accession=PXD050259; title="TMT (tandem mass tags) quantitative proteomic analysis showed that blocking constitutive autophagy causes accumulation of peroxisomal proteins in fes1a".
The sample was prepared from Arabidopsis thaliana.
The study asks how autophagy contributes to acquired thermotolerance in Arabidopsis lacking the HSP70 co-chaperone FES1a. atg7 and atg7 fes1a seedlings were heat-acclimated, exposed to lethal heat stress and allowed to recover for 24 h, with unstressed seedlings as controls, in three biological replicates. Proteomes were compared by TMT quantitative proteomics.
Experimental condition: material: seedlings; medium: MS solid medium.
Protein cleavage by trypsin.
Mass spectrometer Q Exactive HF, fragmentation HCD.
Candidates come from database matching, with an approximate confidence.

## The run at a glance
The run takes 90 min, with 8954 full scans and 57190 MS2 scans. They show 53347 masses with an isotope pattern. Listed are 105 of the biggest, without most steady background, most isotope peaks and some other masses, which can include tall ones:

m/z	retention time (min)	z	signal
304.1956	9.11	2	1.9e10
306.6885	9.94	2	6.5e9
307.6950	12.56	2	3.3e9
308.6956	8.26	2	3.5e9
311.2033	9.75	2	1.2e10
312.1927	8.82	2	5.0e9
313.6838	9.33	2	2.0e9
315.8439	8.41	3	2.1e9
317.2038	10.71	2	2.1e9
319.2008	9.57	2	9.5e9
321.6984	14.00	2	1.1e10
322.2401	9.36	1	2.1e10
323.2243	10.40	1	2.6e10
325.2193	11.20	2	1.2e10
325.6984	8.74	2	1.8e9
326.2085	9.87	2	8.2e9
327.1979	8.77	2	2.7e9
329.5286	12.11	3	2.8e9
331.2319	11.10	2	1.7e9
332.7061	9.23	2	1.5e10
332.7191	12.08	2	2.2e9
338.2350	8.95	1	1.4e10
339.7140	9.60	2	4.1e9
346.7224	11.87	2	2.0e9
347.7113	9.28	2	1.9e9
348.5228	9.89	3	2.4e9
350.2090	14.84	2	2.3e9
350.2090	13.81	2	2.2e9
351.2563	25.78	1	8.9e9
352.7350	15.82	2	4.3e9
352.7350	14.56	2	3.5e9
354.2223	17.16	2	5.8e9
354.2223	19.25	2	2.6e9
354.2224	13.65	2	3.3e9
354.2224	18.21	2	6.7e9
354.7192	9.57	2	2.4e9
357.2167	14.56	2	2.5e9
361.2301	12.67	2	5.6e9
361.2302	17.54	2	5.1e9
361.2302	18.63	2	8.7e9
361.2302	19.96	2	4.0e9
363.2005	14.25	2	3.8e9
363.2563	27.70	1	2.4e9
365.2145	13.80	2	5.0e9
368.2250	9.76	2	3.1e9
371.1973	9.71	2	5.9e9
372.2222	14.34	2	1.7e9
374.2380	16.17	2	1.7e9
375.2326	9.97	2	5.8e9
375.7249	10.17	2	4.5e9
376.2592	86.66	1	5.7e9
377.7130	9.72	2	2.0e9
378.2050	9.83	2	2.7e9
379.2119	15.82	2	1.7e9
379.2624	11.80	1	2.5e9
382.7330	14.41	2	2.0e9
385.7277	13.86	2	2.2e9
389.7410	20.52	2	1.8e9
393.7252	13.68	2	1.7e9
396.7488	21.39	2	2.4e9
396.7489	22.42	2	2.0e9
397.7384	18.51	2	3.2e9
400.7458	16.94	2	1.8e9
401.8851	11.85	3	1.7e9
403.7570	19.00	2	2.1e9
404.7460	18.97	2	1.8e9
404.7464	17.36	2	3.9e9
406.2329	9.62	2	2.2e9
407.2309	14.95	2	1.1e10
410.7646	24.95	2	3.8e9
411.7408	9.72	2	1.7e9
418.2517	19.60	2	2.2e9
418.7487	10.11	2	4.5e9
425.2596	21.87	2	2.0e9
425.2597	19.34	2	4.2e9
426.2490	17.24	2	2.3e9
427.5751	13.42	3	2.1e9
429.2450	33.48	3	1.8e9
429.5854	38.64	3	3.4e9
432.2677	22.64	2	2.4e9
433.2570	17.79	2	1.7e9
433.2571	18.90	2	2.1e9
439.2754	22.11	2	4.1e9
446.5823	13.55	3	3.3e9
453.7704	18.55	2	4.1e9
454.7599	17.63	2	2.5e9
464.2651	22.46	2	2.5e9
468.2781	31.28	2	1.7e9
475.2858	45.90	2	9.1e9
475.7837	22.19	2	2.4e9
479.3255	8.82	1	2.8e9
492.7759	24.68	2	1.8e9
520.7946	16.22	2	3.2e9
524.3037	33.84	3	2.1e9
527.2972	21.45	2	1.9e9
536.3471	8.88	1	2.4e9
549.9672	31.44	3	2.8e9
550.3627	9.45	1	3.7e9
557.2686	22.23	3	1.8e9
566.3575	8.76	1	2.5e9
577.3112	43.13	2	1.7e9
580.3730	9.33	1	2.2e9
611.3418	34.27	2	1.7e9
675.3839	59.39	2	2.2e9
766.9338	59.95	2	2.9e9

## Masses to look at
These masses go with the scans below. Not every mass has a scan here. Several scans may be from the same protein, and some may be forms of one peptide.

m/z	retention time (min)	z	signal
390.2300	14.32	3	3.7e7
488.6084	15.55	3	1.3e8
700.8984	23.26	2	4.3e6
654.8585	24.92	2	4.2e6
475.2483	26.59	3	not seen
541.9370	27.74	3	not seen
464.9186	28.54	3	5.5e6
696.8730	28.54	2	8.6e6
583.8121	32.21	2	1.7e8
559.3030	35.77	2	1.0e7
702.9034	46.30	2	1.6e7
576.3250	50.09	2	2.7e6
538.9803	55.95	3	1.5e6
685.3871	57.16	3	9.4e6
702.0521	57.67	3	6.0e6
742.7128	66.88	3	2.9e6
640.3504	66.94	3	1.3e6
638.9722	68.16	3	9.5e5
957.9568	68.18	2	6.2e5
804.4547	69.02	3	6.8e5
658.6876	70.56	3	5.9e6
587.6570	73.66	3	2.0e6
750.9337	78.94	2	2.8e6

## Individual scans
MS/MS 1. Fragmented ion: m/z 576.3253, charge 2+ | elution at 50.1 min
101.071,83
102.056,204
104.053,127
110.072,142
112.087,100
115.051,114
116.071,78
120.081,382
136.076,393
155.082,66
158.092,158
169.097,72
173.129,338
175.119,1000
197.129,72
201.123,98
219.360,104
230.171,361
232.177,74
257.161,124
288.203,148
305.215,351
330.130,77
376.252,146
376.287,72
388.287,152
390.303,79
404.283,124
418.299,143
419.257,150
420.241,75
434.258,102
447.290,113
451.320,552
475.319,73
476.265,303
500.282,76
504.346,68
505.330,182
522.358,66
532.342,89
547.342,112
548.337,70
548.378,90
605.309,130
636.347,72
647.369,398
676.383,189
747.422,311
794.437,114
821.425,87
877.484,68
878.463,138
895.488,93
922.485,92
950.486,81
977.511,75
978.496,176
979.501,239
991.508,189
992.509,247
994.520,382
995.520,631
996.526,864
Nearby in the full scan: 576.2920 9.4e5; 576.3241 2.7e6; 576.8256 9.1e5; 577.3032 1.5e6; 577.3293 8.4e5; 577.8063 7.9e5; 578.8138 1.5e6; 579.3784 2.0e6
Leading candidate: [+304.2071]-IEEAMVR
Estimated probability: 99%
Protein: Uncharacterized protein (At2g37400, A0A5S9X4W7)
Peak assignments: Imm-E at 102.056; Imm-M at 104.053; Imm-R-NH3 at 112.087; y1-NH3 at 158.092; y1 at 175.119; y2-NH3 at 257.161; intact tag at 305.215; internal EEA at 330.130; a1 at 390.303; b1 at 418.299; y4 at 476.265; b2 at 547.342; y5 at 605.309; b3 at 676.383; b4 at 747.422; b5 at 878.463

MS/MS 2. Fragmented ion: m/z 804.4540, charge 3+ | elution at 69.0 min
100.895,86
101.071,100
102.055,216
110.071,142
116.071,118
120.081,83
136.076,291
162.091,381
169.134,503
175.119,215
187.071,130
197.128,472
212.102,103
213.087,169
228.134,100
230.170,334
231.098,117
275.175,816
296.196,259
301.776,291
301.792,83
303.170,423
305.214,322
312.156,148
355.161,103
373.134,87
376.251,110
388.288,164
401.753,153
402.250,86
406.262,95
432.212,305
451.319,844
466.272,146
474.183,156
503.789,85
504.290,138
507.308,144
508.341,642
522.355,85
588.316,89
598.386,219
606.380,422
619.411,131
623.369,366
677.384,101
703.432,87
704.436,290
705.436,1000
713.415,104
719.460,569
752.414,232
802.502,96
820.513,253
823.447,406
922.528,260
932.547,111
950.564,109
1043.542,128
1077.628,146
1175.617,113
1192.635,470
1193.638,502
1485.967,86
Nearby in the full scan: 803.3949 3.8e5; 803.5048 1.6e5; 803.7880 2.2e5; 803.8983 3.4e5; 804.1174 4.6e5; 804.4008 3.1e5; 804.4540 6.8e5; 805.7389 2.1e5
Leading candidate: [+304.2071]-TTVITQ[+0.9840]GADPVVVAEDGK[+304.2071] picked at isotope +2
Estimated probability: 90%
Protein: Adenosine kinase 1 (ADK1, Q9SF85) (or a close relative)
Peak assignments: Imm-E at 102.055; internal PVV at 296.196; intact tag at 305.214; internal DPV at 312.156; internal Q[+0.9840]GAD at 373.134; b1 at 406.262; y1 at 451.319; b2 at 507.308; y2 at 508.341; b3 at 606.380; y3 at 623.369; b4 at 719.460; y4 at 752.414; b5-H2O at 802.502; b5 at 820.513; y5 at 823.447; b9-NH3 at 1175.617; b9 at 1192.635; b9 iso1 at 1193.638

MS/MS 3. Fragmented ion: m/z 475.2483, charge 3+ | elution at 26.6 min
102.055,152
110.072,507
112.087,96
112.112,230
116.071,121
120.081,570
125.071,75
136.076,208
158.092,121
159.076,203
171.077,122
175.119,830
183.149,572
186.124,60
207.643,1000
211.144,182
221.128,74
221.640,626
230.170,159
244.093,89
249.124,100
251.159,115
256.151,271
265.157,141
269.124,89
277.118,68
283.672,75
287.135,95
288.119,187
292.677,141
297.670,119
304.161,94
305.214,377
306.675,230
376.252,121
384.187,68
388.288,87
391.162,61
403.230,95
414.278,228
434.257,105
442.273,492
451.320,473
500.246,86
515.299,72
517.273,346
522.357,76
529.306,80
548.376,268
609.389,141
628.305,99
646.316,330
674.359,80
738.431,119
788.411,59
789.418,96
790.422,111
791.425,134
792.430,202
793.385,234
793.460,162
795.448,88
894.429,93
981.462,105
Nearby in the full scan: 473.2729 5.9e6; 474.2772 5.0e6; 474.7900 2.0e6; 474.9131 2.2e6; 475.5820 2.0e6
Leading candidate: [+304.2071]-HSTFENVER picked at isotope +1
Estimated probability: 99%
Protein: Ras-related protein RABA1d (RABA1D, Q9SN35)
Peak assignments: Imm-E at 102.055; Imm-H at 110.072; Imm-R-NH3 at 112.087; Imm-F at 120.081; y1-NH3 at 158.092; y1 at 175.119; internal TF-CO at 221.128; b1 2+ at 221.640; internal EN at 244.093; internal TF at 249.124; b2-H2O 2+ at 256.151; b2 2+ at 265.157; internal FE at 277.118; y2-NH3 at 287.135; y2 at 304.161; intact tag at 305.214; b3-H2O 2+ at 306.675; internal FEN at 391.162; y3 at 403.230; a1 at 414.278; b1 at 442.273; y4-NH3 at 500.246; y4 at 517.273; b2 at 529.306; y5-H2O at 628.305; y5 at 646.316; y6 at 793.385; y7 at 894.429; y8 at 981.462

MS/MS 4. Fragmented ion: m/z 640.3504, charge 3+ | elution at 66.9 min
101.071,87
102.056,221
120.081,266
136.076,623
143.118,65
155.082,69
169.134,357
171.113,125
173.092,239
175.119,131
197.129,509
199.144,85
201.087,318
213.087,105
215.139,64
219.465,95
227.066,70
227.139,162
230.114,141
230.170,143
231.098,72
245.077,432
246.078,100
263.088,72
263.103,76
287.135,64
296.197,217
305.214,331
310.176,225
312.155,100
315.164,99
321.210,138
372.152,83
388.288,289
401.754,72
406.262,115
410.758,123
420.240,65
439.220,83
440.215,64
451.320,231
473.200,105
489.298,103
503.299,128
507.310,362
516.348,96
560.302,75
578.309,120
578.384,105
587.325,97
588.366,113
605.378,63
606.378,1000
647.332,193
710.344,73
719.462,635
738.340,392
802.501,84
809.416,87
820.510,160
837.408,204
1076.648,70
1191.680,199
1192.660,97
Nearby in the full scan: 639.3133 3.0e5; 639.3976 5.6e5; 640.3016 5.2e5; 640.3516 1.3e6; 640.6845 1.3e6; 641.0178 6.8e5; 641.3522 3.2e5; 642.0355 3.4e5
Leading candidate: [+304.2071]-TTVITQGADPVVVAED
Estimated probability: 90%
Protein: Adenosine kinase 1 (ADK1, Q9SF85) (or a close relative)
Peak assignments: Imm-Q at 101.071; Imm-E at 102.056; y2-H2O at 245.077; y2 at 263.088; internal TQG at 287.135; internal PVV at 296.197; intact tag at 305.214; internal DPV at 312.155; internal QGAD at 372.152; b1 at 406.262; b2-H2O at 489.298; b2 at 507.310; a3 at 578.384; b3-H2O at 588.366; b3 at 606.378; b4 at 719.462; b5-H2O at 802.501; b5 at 820.510

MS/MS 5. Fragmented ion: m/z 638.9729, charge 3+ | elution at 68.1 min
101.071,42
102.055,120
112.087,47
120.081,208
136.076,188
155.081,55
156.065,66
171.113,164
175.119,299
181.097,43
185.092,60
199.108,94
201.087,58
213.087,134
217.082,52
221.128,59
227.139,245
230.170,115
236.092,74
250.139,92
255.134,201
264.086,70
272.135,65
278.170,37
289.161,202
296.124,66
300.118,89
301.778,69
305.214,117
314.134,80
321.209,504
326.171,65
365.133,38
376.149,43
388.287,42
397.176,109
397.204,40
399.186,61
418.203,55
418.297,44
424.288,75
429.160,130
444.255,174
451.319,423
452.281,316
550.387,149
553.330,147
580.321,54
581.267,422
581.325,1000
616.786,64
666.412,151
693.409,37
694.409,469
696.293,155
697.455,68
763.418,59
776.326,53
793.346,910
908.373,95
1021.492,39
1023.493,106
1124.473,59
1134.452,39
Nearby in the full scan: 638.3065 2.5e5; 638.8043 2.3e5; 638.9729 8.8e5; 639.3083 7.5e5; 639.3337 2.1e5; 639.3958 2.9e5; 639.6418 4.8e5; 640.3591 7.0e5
Leading candidate: [+304.2071]-FELPTDDPDYENR
Estimated probability: 99%
Protein: E3 ubiquitin-protein ligase RING1-like (At3g19950, Q8LPN7)
Peak assignments: Imm-E at 102.055; Imm-R-NH3 at 112.087; Imm-F at 120.081; Imm-Y at 136.076; internal PT-CO at 171.113; y1 at 175.119; internal PT-H2O at 181.097; internal DP-CO at 185.092; internal PT at 199.108; internal DP at 213.087; internal TD at 217.082; y2-NH3 at 272.135; y2 at 289.161; internal PTD-H2O at 296.124; intact tag at 305.214; internal PTD at 314.134; internal PDY at 376.149; y6 2+ at 397.176; y3 at 418.203; a1 at 424.288; internal PTDD at 429.160; b1 at 452.281; a2 at 553.330; y4 at 581.267; b2 at 581.325; a3 at 666.412; b3 at 694.409; y5 at 696.293; y6-NH3 at 776.326; y6 at 793.346; y7 at 908.373

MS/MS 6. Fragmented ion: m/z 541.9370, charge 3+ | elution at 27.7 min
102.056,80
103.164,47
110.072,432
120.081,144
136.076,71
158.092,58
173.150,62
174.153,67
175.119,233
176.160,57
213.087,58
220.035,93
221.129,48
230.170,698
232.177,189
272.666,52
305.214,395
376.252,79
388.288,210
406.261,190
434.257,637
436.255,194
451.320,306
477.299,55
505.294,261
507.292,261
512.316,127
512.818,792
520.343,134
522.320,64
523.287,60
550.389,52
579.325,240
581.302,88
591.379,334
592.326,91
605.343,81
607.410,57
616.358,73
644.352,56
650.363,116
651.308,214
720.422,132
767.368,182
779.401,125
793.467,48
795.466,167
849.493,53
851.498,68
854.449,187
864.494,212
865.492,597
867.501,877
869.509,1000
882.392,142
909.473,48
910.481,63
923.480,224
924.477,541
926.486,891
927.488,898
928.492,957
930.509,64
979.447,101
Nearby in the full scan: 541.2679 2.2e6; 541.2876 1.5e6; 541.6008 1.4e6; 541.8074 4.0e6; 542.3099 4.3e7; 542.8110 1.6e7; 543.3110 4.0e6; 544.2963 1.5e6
Leading candidate: unidentified
A peptide near this m/z would explain some peaks: [+304.2071]-MAHPDGEYATAR (3+, m/z 541.60): y1 at 175.119; b2 at 507.292; y5 at 581.302; b3 at 644.352; y7 at 767.368; y8 at 882.392; y9 at 979.447

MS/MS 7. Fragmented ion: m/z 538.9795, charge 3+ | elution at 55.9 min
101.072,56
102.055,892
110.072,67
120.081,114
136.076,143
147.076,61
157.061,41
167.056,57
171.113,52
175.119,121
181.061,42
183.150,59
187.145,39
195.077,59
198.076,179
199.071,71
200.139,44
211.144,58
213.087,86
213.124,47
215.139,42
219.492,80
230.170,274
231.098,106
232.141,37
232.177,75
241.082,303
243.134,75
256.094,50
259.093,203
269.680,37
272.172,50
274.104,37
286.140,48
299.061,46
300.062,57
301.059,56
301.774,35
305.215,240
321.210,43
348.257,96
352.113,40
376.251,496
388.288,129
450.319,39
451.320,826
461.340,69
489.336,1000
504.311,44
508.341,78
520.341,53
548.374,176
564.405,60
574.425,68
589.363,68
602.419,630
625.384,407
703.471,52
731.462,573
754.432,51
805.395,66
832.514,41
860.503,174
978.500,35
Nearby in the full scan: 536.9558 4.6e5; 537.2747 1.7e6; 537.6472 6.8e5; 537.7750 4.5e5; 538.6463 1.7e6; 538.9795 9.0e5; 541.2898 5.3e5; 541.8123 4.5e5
Leading candidate: [+304.2071]-ALLEEESSK[+304.2071] picked at isotope +1
Estimated probability: 99%
Protein: Zinc finger CCCH domain-containing protein 21 (At2g20280, Q9SK74)
Peak assignments: Imm-E at 102.055; internal LE-CO at 215.139; internal EE-CO at 231.098; internal EE-H2O at 241.082; internal LE at 243.134; internal EE at 259.093; y2 2+ at 269.680; intact tag at 305.215; a1 at 348.257; b1 at 376.251; y1 at 451.320; a2 at 461.340; b2 at 489.336; y2-H2O at 520.341; a3 at 574.425; b3 at 602.419; y3 at 625.384; a4 at 703.471; b4 at 731.462; y4 at 754.432; a5 at 832.514; b5 at 860.503

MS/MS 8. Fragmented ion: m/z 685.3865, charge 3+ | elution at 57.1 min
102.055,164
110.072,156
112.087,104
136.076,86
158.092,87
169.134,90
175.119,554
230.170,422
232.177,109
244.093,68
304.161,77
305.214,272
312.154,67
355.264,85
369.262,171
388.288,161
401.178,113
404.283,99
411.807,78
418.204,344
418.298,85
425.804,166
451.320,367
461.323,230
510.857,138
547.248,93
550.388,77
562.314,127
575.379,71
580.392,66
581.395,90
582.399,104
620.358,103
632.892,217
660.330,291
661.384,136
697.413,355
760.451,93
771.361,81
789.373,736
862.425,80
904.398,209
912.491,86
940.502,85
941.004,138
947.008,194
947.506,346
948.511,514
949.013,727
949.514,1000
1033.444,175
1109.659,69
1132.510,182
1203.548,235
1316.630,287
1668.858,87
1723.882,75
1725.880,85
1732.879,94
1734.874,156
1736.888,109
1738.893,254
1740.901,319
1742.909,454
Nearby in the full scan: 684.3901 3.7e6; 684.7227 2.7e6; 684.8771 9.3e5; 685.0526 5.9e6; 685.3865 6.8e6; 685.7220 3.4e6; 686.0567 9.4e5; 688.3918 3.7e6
Leading candidate: [+304.2071]-K[+304.2071]LAVEDEIENER picked at isotope +1
Estimated probability: 99%
Protein: Zinc finger CCCH domain-containing protein 21 (At2g20280, Q9SK74)
Peak assignments: Imm-E at 102.055; Imm-R-NH3 at 112.087; y1-NH3 at 158.092; y1 at 175.119; y2 at 304.161; intact tag at 305.214; b1 2+ at 369.262; y3-NH3 at 401.178; y3 at 418.204; b2 2+ at 425.804; b3 2+ at 461.323; b4 2+ at 510.857; y4 at 547.248; b5 2+ at 575.379; b6 2+ at 632.892; y5 at 660.330; b7 2+ at 697.413; y6-H2O at 771.361; y6 at 789.373; y7 at 904.398; y8 at 1033.444; y9 at 1132.510; y10 at 1203.548; y11 at 1316.630

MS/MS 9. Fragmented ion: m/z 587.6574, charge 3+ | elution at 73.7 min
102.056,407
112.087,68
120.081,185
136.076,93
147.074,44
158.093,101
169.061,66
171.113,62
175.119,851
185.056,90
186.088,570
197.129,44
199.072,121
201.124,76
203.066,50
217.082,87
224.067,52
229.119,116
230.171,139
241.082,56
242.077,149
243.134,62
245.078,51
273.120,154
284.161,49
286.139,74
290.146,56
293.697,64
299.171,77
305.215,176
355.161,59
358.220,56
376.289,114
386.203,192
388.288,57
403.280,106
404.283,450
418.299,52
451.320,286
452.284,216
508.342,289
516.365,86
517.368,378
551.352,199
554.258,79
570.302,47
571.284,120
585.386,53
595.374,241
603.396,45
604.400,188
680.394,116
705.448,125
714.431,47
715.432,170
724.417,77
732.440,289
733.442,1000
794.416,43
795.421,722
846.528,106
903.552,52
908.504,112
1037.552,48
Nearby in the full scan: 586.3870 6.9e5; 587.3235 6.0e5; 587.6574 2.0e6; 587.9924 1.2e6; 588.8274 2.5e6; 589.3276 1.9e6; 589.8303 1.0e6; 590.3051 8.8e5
Leading candidate: [+304.2071]-FVEDLEESGK[+304.2071]
Estimated probability: 99%
Protein: Copper-transporting ATPase RAN1 (RAN1, Q9S7J8)
Peak assignments: Imm-E at 102.056; Imm-F at 120.081; intact tag at 305.215; y1 at 451.320; b1 at 452.284; y2 at 508.342; b2 at 551.352; y3 at 595.374; b3 at 680.394; y4 at 724.417; b4 at 795.421; b5 at 908.504; b6 at 1037.552

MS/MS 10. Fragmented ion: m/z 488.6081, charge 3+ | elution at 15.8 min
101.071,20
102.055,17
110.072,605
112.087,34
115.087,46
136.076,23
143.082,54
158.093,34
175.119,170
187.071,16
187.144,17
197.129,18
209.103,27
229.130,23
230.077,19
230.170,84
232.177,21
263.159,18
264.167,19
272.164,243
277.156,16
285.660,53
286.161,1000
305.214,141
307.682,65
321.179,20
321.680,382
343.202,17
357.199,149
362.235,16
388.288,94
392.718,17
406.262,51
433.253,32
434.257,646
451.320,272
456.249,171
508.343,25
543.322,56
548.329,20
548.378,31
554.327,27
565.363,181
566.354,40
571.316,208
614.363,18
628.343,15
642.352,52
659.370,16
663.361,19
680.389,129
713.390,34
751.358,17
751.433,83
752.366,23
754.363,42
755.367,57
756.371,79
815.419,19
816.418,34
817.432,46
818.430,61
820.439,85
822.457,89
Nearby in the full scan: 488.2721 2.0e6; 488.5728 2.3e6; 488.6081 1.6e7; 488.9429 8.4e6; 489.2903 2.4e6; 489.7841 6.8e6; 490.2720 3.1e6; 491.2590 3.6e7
Leading candidate: [+304.2071]-EHAAAN[+0.9840]NK[+304.2071]
Estimated probability: 95%
Protein: Adenosine kinase 1 (ADK1, Q9SF85) (or a close relative)
Peak assignments: Imm-E at 102.055; Imm-H at 110.072; internal AA-CO at 115.087; internal AA at 143.082; internal AN[+0.9840] at 187.071; internal HA at 209.103; internal N[+0.9840]N at 230.077; b2-H2O 2+ at 277.156; b2 2+ at 286.161; intact tag at 305.214; b3 2+ at 321.680; b4 2+ at 357.199; b5 2+ at 392.718; a1 at 406.262; b1 at 434.257; y1 at 451.320; a2 at 543.322; y2 at 565.363; b2 at 571.316; a3 at 614.363; b3 at 642.352; y3-NH3 at 663.361; y3 at 680.389; b4 at 713.390; y4 at 751.433; y5 at 822.457

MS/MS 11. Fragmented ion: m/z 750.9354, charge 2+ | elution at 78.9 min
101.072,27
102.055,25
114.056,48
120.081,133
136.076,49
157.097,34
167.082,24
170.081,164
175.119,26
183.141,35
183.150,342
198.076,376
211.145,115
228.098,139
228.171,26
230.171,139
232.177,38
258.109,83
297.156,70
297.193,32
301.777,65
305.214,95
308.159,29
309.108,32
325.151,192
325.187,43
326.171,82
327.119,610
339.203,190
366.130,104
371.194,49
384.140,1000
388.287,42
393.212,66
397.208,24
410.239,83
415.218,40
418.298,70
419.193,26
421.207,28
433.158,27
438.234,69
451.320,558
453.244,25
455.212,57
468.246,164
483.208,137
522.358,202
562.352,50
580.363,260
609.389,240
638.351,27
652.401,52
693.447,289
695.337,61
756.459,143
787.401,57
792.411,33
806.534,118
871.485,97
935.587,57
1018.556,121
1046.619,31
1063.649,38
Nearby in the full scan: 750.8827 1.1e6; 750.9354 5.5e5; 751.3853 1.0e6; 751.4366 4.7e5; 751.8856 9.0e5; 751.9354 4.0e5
Leading candidate: [+42.0106]-ANPIQEILEK[+304.2071]
Estimated probability: 50%
Other contenders: [+42.0106]-ANPIQEIIEK[+304.2071] (prob. 50%)
Mass alone cannot separate the I and L versions.
Protein: Thioredoxin domain-containing protein 9 homolog (At2g18990, O64628)
Peak assignments, taking the likeliest candidate: Imm-Q at 101.072; Imm-E at 102.055; b1 at 114.056; b2 at 228.098; a3 at 297.156; intact tag at 305.214; b3 at 325.151; internal NPI at 325.187; internal PIQ at 339.203; internal IQE at 371.194; a4 at 410.239; b4-NH3 at 421.207; b4 at 438.234; y1 at 451.320; internal NPIQ at 453.244; internal PIQE at 468.246; y2-H2O at 562.352; y2 at 580.363; y3 at 693.447; b6 at 695.337; y4 at 806.534

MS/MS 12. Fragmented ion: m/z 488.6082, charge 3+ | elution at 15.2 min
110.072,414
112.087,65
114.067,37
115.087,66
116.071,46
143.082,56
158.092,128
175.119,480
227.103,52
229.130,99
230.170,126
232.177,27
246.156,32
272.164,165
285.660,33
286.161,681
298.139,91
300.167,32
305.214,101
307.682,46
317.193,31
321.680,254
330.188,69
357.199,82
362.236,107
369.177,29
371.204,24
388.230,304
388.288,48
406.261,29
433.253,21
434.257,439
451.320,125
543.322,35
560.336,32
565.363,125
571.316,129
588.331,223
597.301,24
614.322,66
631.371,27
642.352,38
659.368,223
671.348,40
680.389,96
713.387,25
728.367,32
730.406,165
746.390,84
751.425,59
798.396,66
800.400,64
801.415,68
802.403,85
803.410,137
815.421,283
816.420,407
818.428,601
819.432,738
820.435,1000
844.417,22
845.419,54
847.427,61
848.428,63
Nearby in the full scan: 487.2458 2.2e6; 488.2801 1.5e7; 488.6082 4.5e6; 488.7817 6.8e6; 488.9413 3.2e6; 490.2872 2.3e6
The same precursor as scan 10. Shared peaks include that scan's b3, b3 2+, b4, b4 2+, y1, y2, y3 and y4.
Leading candidate: [+304.2071]-EHAAAN[+0.9840]NK[+304.2071]
Estimated probability: 98%
Protein: Adenosine kinase 1 (ADK1, Q9SF85) (or a close relative)
Peak assignments: Imm-H at 110.072; b2 2+ at 286.161; intact tag at 305.214; b3 2+ at 321.680; b4 2+ at 357.199; a1 at 406.261; b1 at 434.257; y1 at 451.320; a2 at 543.322; y2 at 565.363; b2 at 571.316; b3 at 642.352; y3 at 680.389; b4 at 713.387; y4 at 751.425

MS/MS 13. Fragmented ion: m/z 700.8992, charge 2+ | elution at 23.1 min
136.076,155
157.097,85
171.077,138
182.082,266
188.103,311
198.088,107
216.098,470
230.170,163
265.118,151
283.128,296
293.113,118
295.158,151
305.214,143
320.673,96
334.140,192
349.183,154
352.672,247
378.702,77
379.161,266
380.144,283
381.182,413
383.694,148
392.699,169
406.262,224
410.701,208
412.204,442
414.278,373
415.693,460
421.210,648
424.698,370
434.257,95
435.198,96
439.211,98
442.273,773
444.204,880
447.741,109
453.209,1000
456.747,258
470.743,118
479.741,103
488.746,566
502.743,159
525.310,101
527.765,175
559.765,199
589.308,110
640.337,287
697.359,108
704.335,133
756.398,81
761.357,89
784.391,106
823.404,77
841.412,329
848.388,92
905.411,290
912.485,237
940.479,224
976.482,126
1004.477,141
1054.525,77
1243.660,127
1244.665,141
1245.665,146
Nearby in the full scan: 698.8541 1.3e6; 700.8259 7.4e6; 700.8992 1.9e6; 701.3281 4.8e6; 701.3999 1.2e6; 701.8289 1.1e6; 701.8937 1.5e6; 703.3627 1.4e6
Leading candidate: [+304.2071]-EAEAGTSK[+304.2071]
Estimated probability: 60%
Other contenders: other (prob. 40%)
Protein: Zinc finger CCCH domain-containing protein 21 (At2g20280, Q9SK74), if the peptide is right
Peak assignments: intact tag at 305.214; a1 at 406.262; b1 at 434.257

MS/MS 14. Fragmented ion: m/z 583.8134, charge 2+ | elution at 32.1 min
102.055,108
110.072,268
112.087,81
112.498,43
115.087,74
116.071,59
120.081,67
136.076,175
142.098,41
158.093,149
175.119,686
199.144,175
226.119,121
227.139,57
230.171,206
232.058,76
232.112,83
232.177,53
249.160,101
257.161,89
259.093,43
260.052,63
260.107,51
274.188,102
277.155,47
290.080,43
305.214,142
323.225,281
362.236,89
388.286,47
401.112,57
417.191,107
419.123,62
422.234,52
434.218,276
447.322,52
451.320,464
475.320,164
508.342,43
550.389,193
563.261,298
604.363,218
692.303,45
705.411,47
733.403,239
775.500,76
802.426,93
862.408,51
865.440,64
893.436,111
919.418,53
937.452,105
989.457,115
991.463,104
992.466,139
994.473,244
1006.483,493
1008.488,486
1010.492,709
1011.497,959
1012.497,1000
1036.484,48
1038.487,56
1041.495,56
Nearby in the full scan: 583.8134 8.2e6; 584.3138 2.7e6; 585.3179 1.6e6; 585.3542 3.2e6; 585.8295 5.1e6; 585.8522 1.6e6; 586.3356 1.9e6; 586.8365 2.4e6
Leading candidate: [+304.2071]-GIEEC[+57.0215]VR
Estimated probability: 99%
Protein: Adenosine kinase 1 (ADK1, Q9SF85)
Peak assignments: Imm-E at 102.055; Imm-R-NH3 at 112.087; y1-NH3 at 158.093; y1 at 175.119; y2-NH3 at 257.161; y2 at 274.188; intact tag at 305.214; b1 at 362.236; internal EEC[+57.0215]-H2O at 401.112; y3-NH3 at 417.191; internal EEC[+57.0215] at 419.123; y3 at 434.218; a2 at 447.322; b2 at 475.320; y4 at 563.261; b3 at 604.363; y5 at 692.303; a4 at 705.411; b4 at 733.403; a5 at 865.440; b5 at 893.436

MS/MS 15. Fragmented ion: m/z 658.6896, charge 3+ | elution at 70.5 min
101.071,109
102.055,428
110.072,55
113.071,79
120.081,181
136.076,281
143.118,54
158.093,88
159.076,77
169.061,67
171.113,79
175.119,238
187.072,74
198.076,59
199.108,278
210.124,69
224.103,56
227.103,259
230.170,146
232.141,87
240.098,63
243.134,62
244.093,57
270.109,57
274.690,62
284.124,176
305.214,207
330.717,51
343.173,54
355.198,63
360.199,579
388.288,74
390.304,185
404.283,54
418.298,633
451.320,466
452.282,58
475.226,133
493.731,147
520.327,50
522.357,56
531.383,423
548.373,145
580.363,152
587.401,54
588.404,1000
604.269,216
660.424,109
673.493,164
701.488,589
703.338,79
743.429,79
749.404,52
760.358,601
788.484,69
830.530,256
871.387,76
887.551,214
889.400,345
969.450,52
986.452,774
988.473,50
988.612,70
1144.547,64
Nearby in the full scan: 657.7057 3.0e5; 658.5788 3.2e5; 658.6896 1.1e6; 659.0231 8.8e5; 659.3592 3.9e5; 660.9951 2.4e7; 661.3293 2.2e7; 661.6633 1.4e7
Leading candidate: [+304.2071]-ILGLEGTPEGVEDQGR
Estimated probability: 99%
Protein: Alpha,alpha-trehalose-phosphate synthase [UDP-forming] 1 (TPS1, Q9SYM4)
Peak assignments: Imm-Q at 101.071; Imm-E at 102.055; internal LG-CO at 143.118; y1-NH3 at 158.093; internal GT at 159.076; internal EG-H2O at 169.061; internal LG at 171.113; y1 at 175.119; internal EG at 187.072; internal TP at 199.108; internal PE at 227.103; y2 at 232.141; internal LE at 243.134; internal DQ at 244.093; internal PEG at 284.124; intact tag at 305.214; y3-NH3 at 343.173; y3 at 360.199; a1 at 390.304; b1 at 418.298; y4 at 475.226; y9 2+ at 493.731; b2 at 531.383; b3 at 588.404; y5 at 604.269; a4 at 673.493; b4 at 701.488; y6 at 703.338; y7 at 760.358; b5 at 830.530; y8-H2O at 871.387; b6 at 887.551; y8 at 889.400; y9 at 986.452

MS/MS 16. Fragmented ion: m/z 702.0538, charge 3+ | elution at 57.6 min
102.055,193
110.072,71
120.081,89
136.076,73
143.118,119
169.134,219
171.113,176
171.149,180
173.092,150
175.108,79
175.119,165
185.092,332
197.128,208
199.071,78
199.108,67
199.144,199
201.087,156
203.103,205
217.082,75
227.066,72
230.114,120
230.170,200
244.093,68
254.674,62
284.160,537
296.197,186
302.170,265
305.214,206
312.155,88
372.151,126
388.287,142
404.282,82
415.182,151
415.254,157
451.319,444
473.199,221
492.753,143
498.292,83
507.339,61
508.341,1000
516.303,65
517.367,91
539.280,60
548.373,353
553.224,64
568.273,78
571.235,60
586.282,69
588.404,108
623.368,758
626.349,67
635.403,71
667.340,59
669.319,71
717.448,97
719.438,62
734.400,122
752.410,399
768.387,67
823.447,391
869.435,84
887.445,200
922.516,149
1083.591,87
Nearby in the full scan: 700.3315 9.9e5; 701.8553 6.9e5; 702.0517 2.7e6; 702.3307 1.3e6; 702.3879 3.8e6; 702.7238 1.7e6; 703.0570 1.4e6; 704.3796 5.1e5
Leading candidate: TTVITQGADPVVVAEDGK[+304.2071]
Estimated probability: 99%
Protein: Adenosine kinase 1 (ADK1, Q9SF85) (or a close relative)
Peak assignments: Imm-E at 102.055; internal VA-CO at 143.118; internal PV-CO at 169.134; internal VA at 171.113; internal VV-CO at 171.149; internal AE-CO at 173.092; a2 at 175.108; b2-H2O at 185.092; internal PV at 197.128; internal VV at 199.144; internal AE at 201.087; b2 at 203.103; internal TQ at 230.114; internal GAD at 244.093; y2 2+ at 254.674; b3-H2O at 284.160; internal PVV at 296.197; b3 at 302.170; intact tag at 305.214; internal DPV at 312.155; internal QGAD at 372.151; internal VAED at 415.182; b4 at 415.254; y1 at 451.319; b5-H2O at 498.292; y2 at 508.341; b5 at 516.303; y3 at 623.368; b6-H2O at 626.349; y4-H2O at 734.400; y4 at 752.410; y5 at 823.447; b9-H2O at 869.435; b9 at 887.445; y6 at 922.516

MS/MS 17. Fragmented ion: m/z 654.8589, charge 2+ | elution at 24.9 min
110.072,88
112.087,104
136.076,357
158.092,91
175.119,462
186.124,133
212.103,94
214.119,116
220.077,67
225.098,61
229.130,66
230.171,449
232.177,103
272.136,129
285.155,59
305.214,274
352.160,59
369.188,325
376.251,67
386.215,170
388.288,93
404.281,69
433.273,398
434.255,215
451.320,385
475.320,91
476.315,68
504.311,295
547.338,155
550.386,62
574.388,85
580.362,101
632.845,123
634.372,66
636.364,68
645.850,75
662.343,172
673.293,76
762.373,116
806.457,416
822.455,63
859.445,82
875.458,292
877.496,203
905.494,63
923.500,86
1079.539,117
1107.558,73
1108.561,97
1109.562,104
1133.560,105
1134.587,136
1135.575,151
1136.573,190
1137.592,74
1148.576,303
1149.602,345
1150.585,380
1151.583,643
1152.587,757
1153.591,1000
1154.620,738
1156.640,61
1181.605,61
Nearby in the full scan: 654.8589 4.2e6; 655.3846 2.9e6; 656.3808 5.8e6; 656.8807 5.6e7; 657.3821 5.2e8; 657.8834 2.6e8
Leading candidate: [+304.2071]-ELSSTTPNR
Estimated probability: 99%
Protein: HnRNP-like protein (At4g26650, Q9SU99)
Peak assignments: Imm-R-NH3 at 112.087; y1-NH3 at 158.092; y1 at 175.119; y2-NH3 at 272.136; intact tag at 305.214; y3-NH3 at 369.188; y3 at 386.215; b1 at 434.255; b2 at 547.338; b3 at 634.372; prec-H2O 2+ at 645.850; y7 at 762.373; b5 at 822.455; y8 at 875.458; b6-H2O at 905.494; b6 at 923.500; b8 at 1134.587

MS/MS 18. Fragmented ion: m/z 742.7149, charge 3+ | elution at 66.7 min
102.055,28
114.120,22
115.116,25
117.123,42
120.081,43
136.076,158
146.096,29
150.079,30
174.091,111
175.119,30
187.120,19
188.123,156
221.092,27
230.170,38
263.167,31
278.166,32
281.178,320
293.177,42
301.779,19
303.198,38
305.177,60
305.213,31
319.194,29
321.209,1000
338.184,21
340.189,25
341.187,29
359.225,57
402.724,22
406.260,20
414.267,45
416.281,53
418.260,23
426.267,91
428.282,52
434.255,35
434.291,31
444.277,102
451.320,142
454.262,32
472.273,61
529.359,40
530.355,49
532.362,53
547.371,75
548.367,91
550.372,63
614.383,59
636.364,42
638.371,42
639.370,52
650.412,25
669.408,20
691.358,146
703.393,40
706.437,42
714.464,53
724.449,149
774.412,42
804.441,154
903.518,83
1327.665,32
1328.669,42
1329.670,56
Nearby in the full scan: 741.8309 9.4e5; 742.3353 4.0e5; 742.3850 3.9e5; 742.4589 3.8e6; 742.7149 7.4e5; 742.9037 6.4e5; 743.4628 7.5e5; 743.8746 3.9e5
Leading candidate: [+304.2071]-EGAEIVYGAEEC[+57.0215]YK[+304.2071]
Estimated probability: 99%
Protein: T19F6.7 protein (T19F6.7, O22978)
Peak assignments: Imm-E at 102.055; Imm-Y at 136.076; intact tag at 305.213; a1 at 406.260; b1 at 434.255; y1-NH3 at 434.291; y1 at 451.320; y2 at 614.383; b4 at 691.358; y3 at 774.412; b5 at 804.441; b6 at 903.518

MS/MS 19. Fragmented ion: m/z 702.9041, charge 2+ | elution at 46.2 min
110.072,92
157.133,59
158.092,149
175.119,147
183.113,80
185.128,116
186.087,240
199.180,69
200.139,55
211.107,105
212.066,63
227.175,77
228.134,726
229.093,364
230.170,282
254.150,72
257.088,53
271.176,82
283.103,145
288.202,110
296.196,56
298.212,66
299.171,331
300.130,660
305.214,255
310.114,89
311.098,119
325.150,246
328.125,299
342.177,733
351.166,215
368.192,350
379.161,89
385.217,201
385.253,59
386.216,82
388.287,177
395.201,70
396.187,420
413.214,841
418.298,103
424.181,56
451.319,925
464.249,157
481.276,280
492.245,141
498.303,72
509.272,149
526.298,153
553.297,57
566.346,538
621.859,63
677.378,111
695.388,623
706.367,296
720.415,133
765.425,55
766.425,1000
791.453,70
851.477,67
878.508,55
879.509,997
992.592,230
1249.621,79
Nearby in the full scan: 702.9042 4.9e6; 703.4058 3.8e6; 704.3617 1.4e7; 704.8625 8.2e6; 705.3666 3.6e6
Leading candidate: LNNAILAEDK[+304.2071]
Estimated probability: 99%
Protein: Adenosine kinase 1 (ADK1, Q9SF85) (or a close relative)
Peak assignments: internal AI-CO at 157.133; internal NA-CO at 158.092; internal AI at 185.128; internal NA at 186.087; internal IL-CO at 199.180; a2 at 200.139; b2-NH3 at 211.107; internal IL at 227.175; b2 at 228.134; internal NN at 229.093; internal AIL at 298.212; internal NAI at 299.171; internal NNA at 300.130; intact tag at 305.214; b3-NH3 at 325.150; b3 at 342.177; a4 at 385.217; b4-H2O at 395.201; b4-NH3 at 396.187; b4 at 413.214; y1 at 451.319; a5 at 498.303; b5-NH3 at 509.272; b5 at 526.298; y2 at 566.346; y3-H2O at 677.378; y3 at 695.388; y4 at 766.425; y5 at 879.509; y6 at 992.592

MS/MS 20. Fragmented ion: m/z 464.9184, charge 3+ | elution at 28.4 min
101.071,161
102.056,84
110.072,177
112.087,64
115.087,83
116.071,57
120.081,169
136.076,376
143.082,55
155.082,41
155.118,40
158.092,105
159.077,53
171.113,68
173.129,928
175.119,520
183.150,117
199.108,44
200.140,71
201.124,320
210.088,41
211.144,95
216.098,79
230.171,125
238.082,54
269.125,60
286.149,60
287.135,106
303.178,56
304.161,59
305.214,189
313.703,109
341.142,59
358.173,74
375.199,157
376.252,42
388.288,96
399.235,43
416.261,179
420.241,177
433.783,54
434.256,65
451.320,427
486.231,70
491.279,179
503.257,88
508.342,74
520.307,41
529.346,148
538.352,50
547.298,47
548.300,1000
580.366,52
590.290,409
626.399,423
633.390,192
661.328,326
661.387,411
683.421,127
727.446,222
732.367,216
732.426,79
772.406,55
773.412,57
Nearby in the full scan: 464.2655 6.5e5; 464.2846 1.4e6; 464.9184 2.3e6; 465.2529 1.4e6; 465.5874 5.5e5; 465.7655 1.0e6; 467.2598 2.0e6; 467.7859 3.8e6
Leading candidate: [+304.2071]-DAGLAASQAER
Estimated probability: 99%
Protein: Zinc finger CCCH domain-containing protein 21 (At2g20280, Q9SK74)
Peak assignments: Imm-Q at 101.071; Imm-E at 102.056; Imm-R-NH3 at 112.087; y1-NH3 at 158.092; y1 at 175.119; y2-H2O at 286.149; y2-NH3 at 287.135; y2 at 304.161; intact tag at 305.214; y3-NH3 at 358.173; y3 at 375.199; b1 at 420.241; y4-NH3 at 486.231; b2 at 491.279; y4 at 503.257; a3 at 520.307; b3 at 548.300; y5 at 590.290; a4 at 633.390; y6 at 661.328; b4 at 661.387; y7 at 732.367; b5 at 732.426

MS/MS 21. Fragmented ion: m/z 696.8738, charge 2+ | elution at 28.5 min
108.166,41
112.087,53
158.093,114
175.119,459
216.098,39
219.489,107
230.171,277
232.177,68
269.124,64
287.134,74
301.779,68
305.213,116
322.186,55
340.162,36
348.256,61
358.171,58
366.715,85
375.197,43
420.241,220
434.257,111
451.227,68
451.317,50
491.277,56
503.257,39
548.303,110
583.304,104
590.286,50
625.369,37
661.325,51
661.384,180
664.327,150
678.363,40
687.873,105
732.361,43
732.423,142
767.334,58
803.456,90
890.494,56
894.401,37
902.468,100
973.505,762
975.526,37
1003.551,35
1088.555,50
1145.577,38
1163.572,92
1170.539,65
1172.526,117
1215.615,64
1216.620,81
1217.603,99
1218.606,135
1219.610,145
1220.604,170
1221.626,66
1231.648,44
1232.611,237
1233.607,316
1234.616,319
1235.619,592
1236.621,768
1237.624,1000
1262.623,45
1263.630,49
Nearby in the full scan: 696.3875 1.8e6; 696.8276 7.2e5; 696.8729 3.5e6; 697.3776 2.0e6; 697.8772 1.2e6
Same neutral mass as scan 20, at another charge and at about the same time. Recurring here: that scan's b4, b5, y1, y3, y4, y5, y6 and y7.
Leading candidate: [+304.2071]-DAGLAASQAER
Estimated probability: 99%
Protein: Zinc finger CCCH domain-containing protein 21 (At2g20280, Q9SK74)
Peak assignments: Imm-R-NH3 at 112.087; y1-NH3 at 158.093; y1 at 175.119; y2-NH3 at 287.134; intact tag at 305.213; y3-NH3 at 358.171; y3 at 375.197; b1 at 420.241; b2 at 491.277; y4 at 503.257; b3 at 548.303; y5 at 590.286; y6 at 661.325; b4 at 661.384; prec-H2O 2+ at 687.873; y7 at 732.361; b5 at 732.423; b6 at 803.456; b7 at 890.494; y9 at 902.468; y10 at 973.505

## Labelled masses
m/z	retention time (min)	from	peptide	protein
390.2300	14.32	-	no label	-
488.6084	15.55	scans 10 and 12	[+304.2071]-EHAAAN[+0.9840]NK[+304.2071]	ADK1 (or a close relative)
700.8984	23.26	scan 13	[+304.2071]-EAEAGTSK[+304.2071] (uncertain)	At2g20280, if the peptide is right
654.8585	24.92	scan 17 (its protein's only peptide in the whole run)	[+304.2071]-ELSSTTPNR	HnRNP-like protein (Q9SU99) (rests on one peptide)
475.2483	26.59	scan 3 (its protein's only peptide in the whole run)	[+304.2071]-HSTFENVER picked at isotope +1	RABA1D (rests on one peptide)
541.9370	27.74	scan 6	no label	-
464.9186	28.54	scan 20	[+304.2071]-DAGLAASQAER	At2g20280
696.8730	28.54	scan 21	[+304.2071]-DAGLAASQAER	At2g20280
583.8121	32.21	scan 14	[+304.2071]-GIEEC[+57.0215]VR	ADK1
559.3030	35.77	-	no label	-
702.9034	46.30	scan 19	LNNAILAEDK[+304.2071]	ADK1 (or a close relative)
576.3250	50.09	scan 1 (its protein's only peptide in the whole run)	[+304.2071]-IEEAMVR	Uncharacterized protein (A0A5S9X4W7) (rests on one peptide)
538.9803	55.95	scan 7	[+304.2071]-ALLEEESSK[+304.2071] picked at isotope +1	At2g20280
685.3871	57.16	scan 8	[+304.2071]-K[+304.2071]LAVEDEIENER picked at isotope +1	At2g20280
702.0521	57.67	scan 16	TTVITQGADPVVVAEDGK[+304.2071]	ADK1 (or a close relative)
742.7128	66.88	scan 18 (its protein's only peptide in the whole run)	[+304.2071]-EGAEIVYGAEEC[+57.0215]YK[+304.2071]	T19F6.7 (rests on one peptide)
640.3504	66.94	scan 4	[+304.2071]-TTVITQGADPVVVAED	ADK1 (or a close relative)
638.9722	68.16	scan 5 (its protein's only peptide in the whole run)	[+304.2071]-FELPTDDPDYENR	At3g19950 (rests on one peptide)
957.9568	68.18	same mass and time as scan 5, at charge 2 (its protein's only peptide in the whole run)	[+304.2071]-FELPTDDPDYENR	At3g19950 (rests on one peptide)
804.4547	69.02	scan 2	[+304.2071]-TTVITQ[+0.9840]GADPVVVAEDGK[+304.2071] picked at isotope +2	ADK1 (or a close relative)
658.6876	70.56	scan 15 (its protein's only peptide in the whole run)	[+304.2071]-ILGLEGTPEGVEDQGR	TPS1 (rests on one peptide)
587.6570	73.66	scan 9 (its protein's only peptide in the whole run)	[+304.2071]-FVEDLEESGK[+304.2071]	RAN1 (rests on one peptide)
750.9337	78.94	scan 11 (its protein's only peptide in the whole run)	[+42.0106]-ANPIQEILEK[+304.2071] (I or L uncertain)	At2g18990 (rests on one peptide)

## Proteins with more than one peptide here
- Scans 2, 4, 10, 12, 14, 16 and 19: 5 peptides of Adenosine kinase 1 (ADK1, Q9SF85). These scans cover residues 36-45, 183-190, 260-277 and 314-320 of its 344 residues. 4 of the peptides could also come from a close relative.
- Scans 7, 8, 20 and 21: 3 peptides of Zinc finger CCCH domain-containing protein 21 (At2g20280, Q9SK74). These scans cover residues 208-228 and 254-264 of its 371 residues. Scan 13 may belong here too.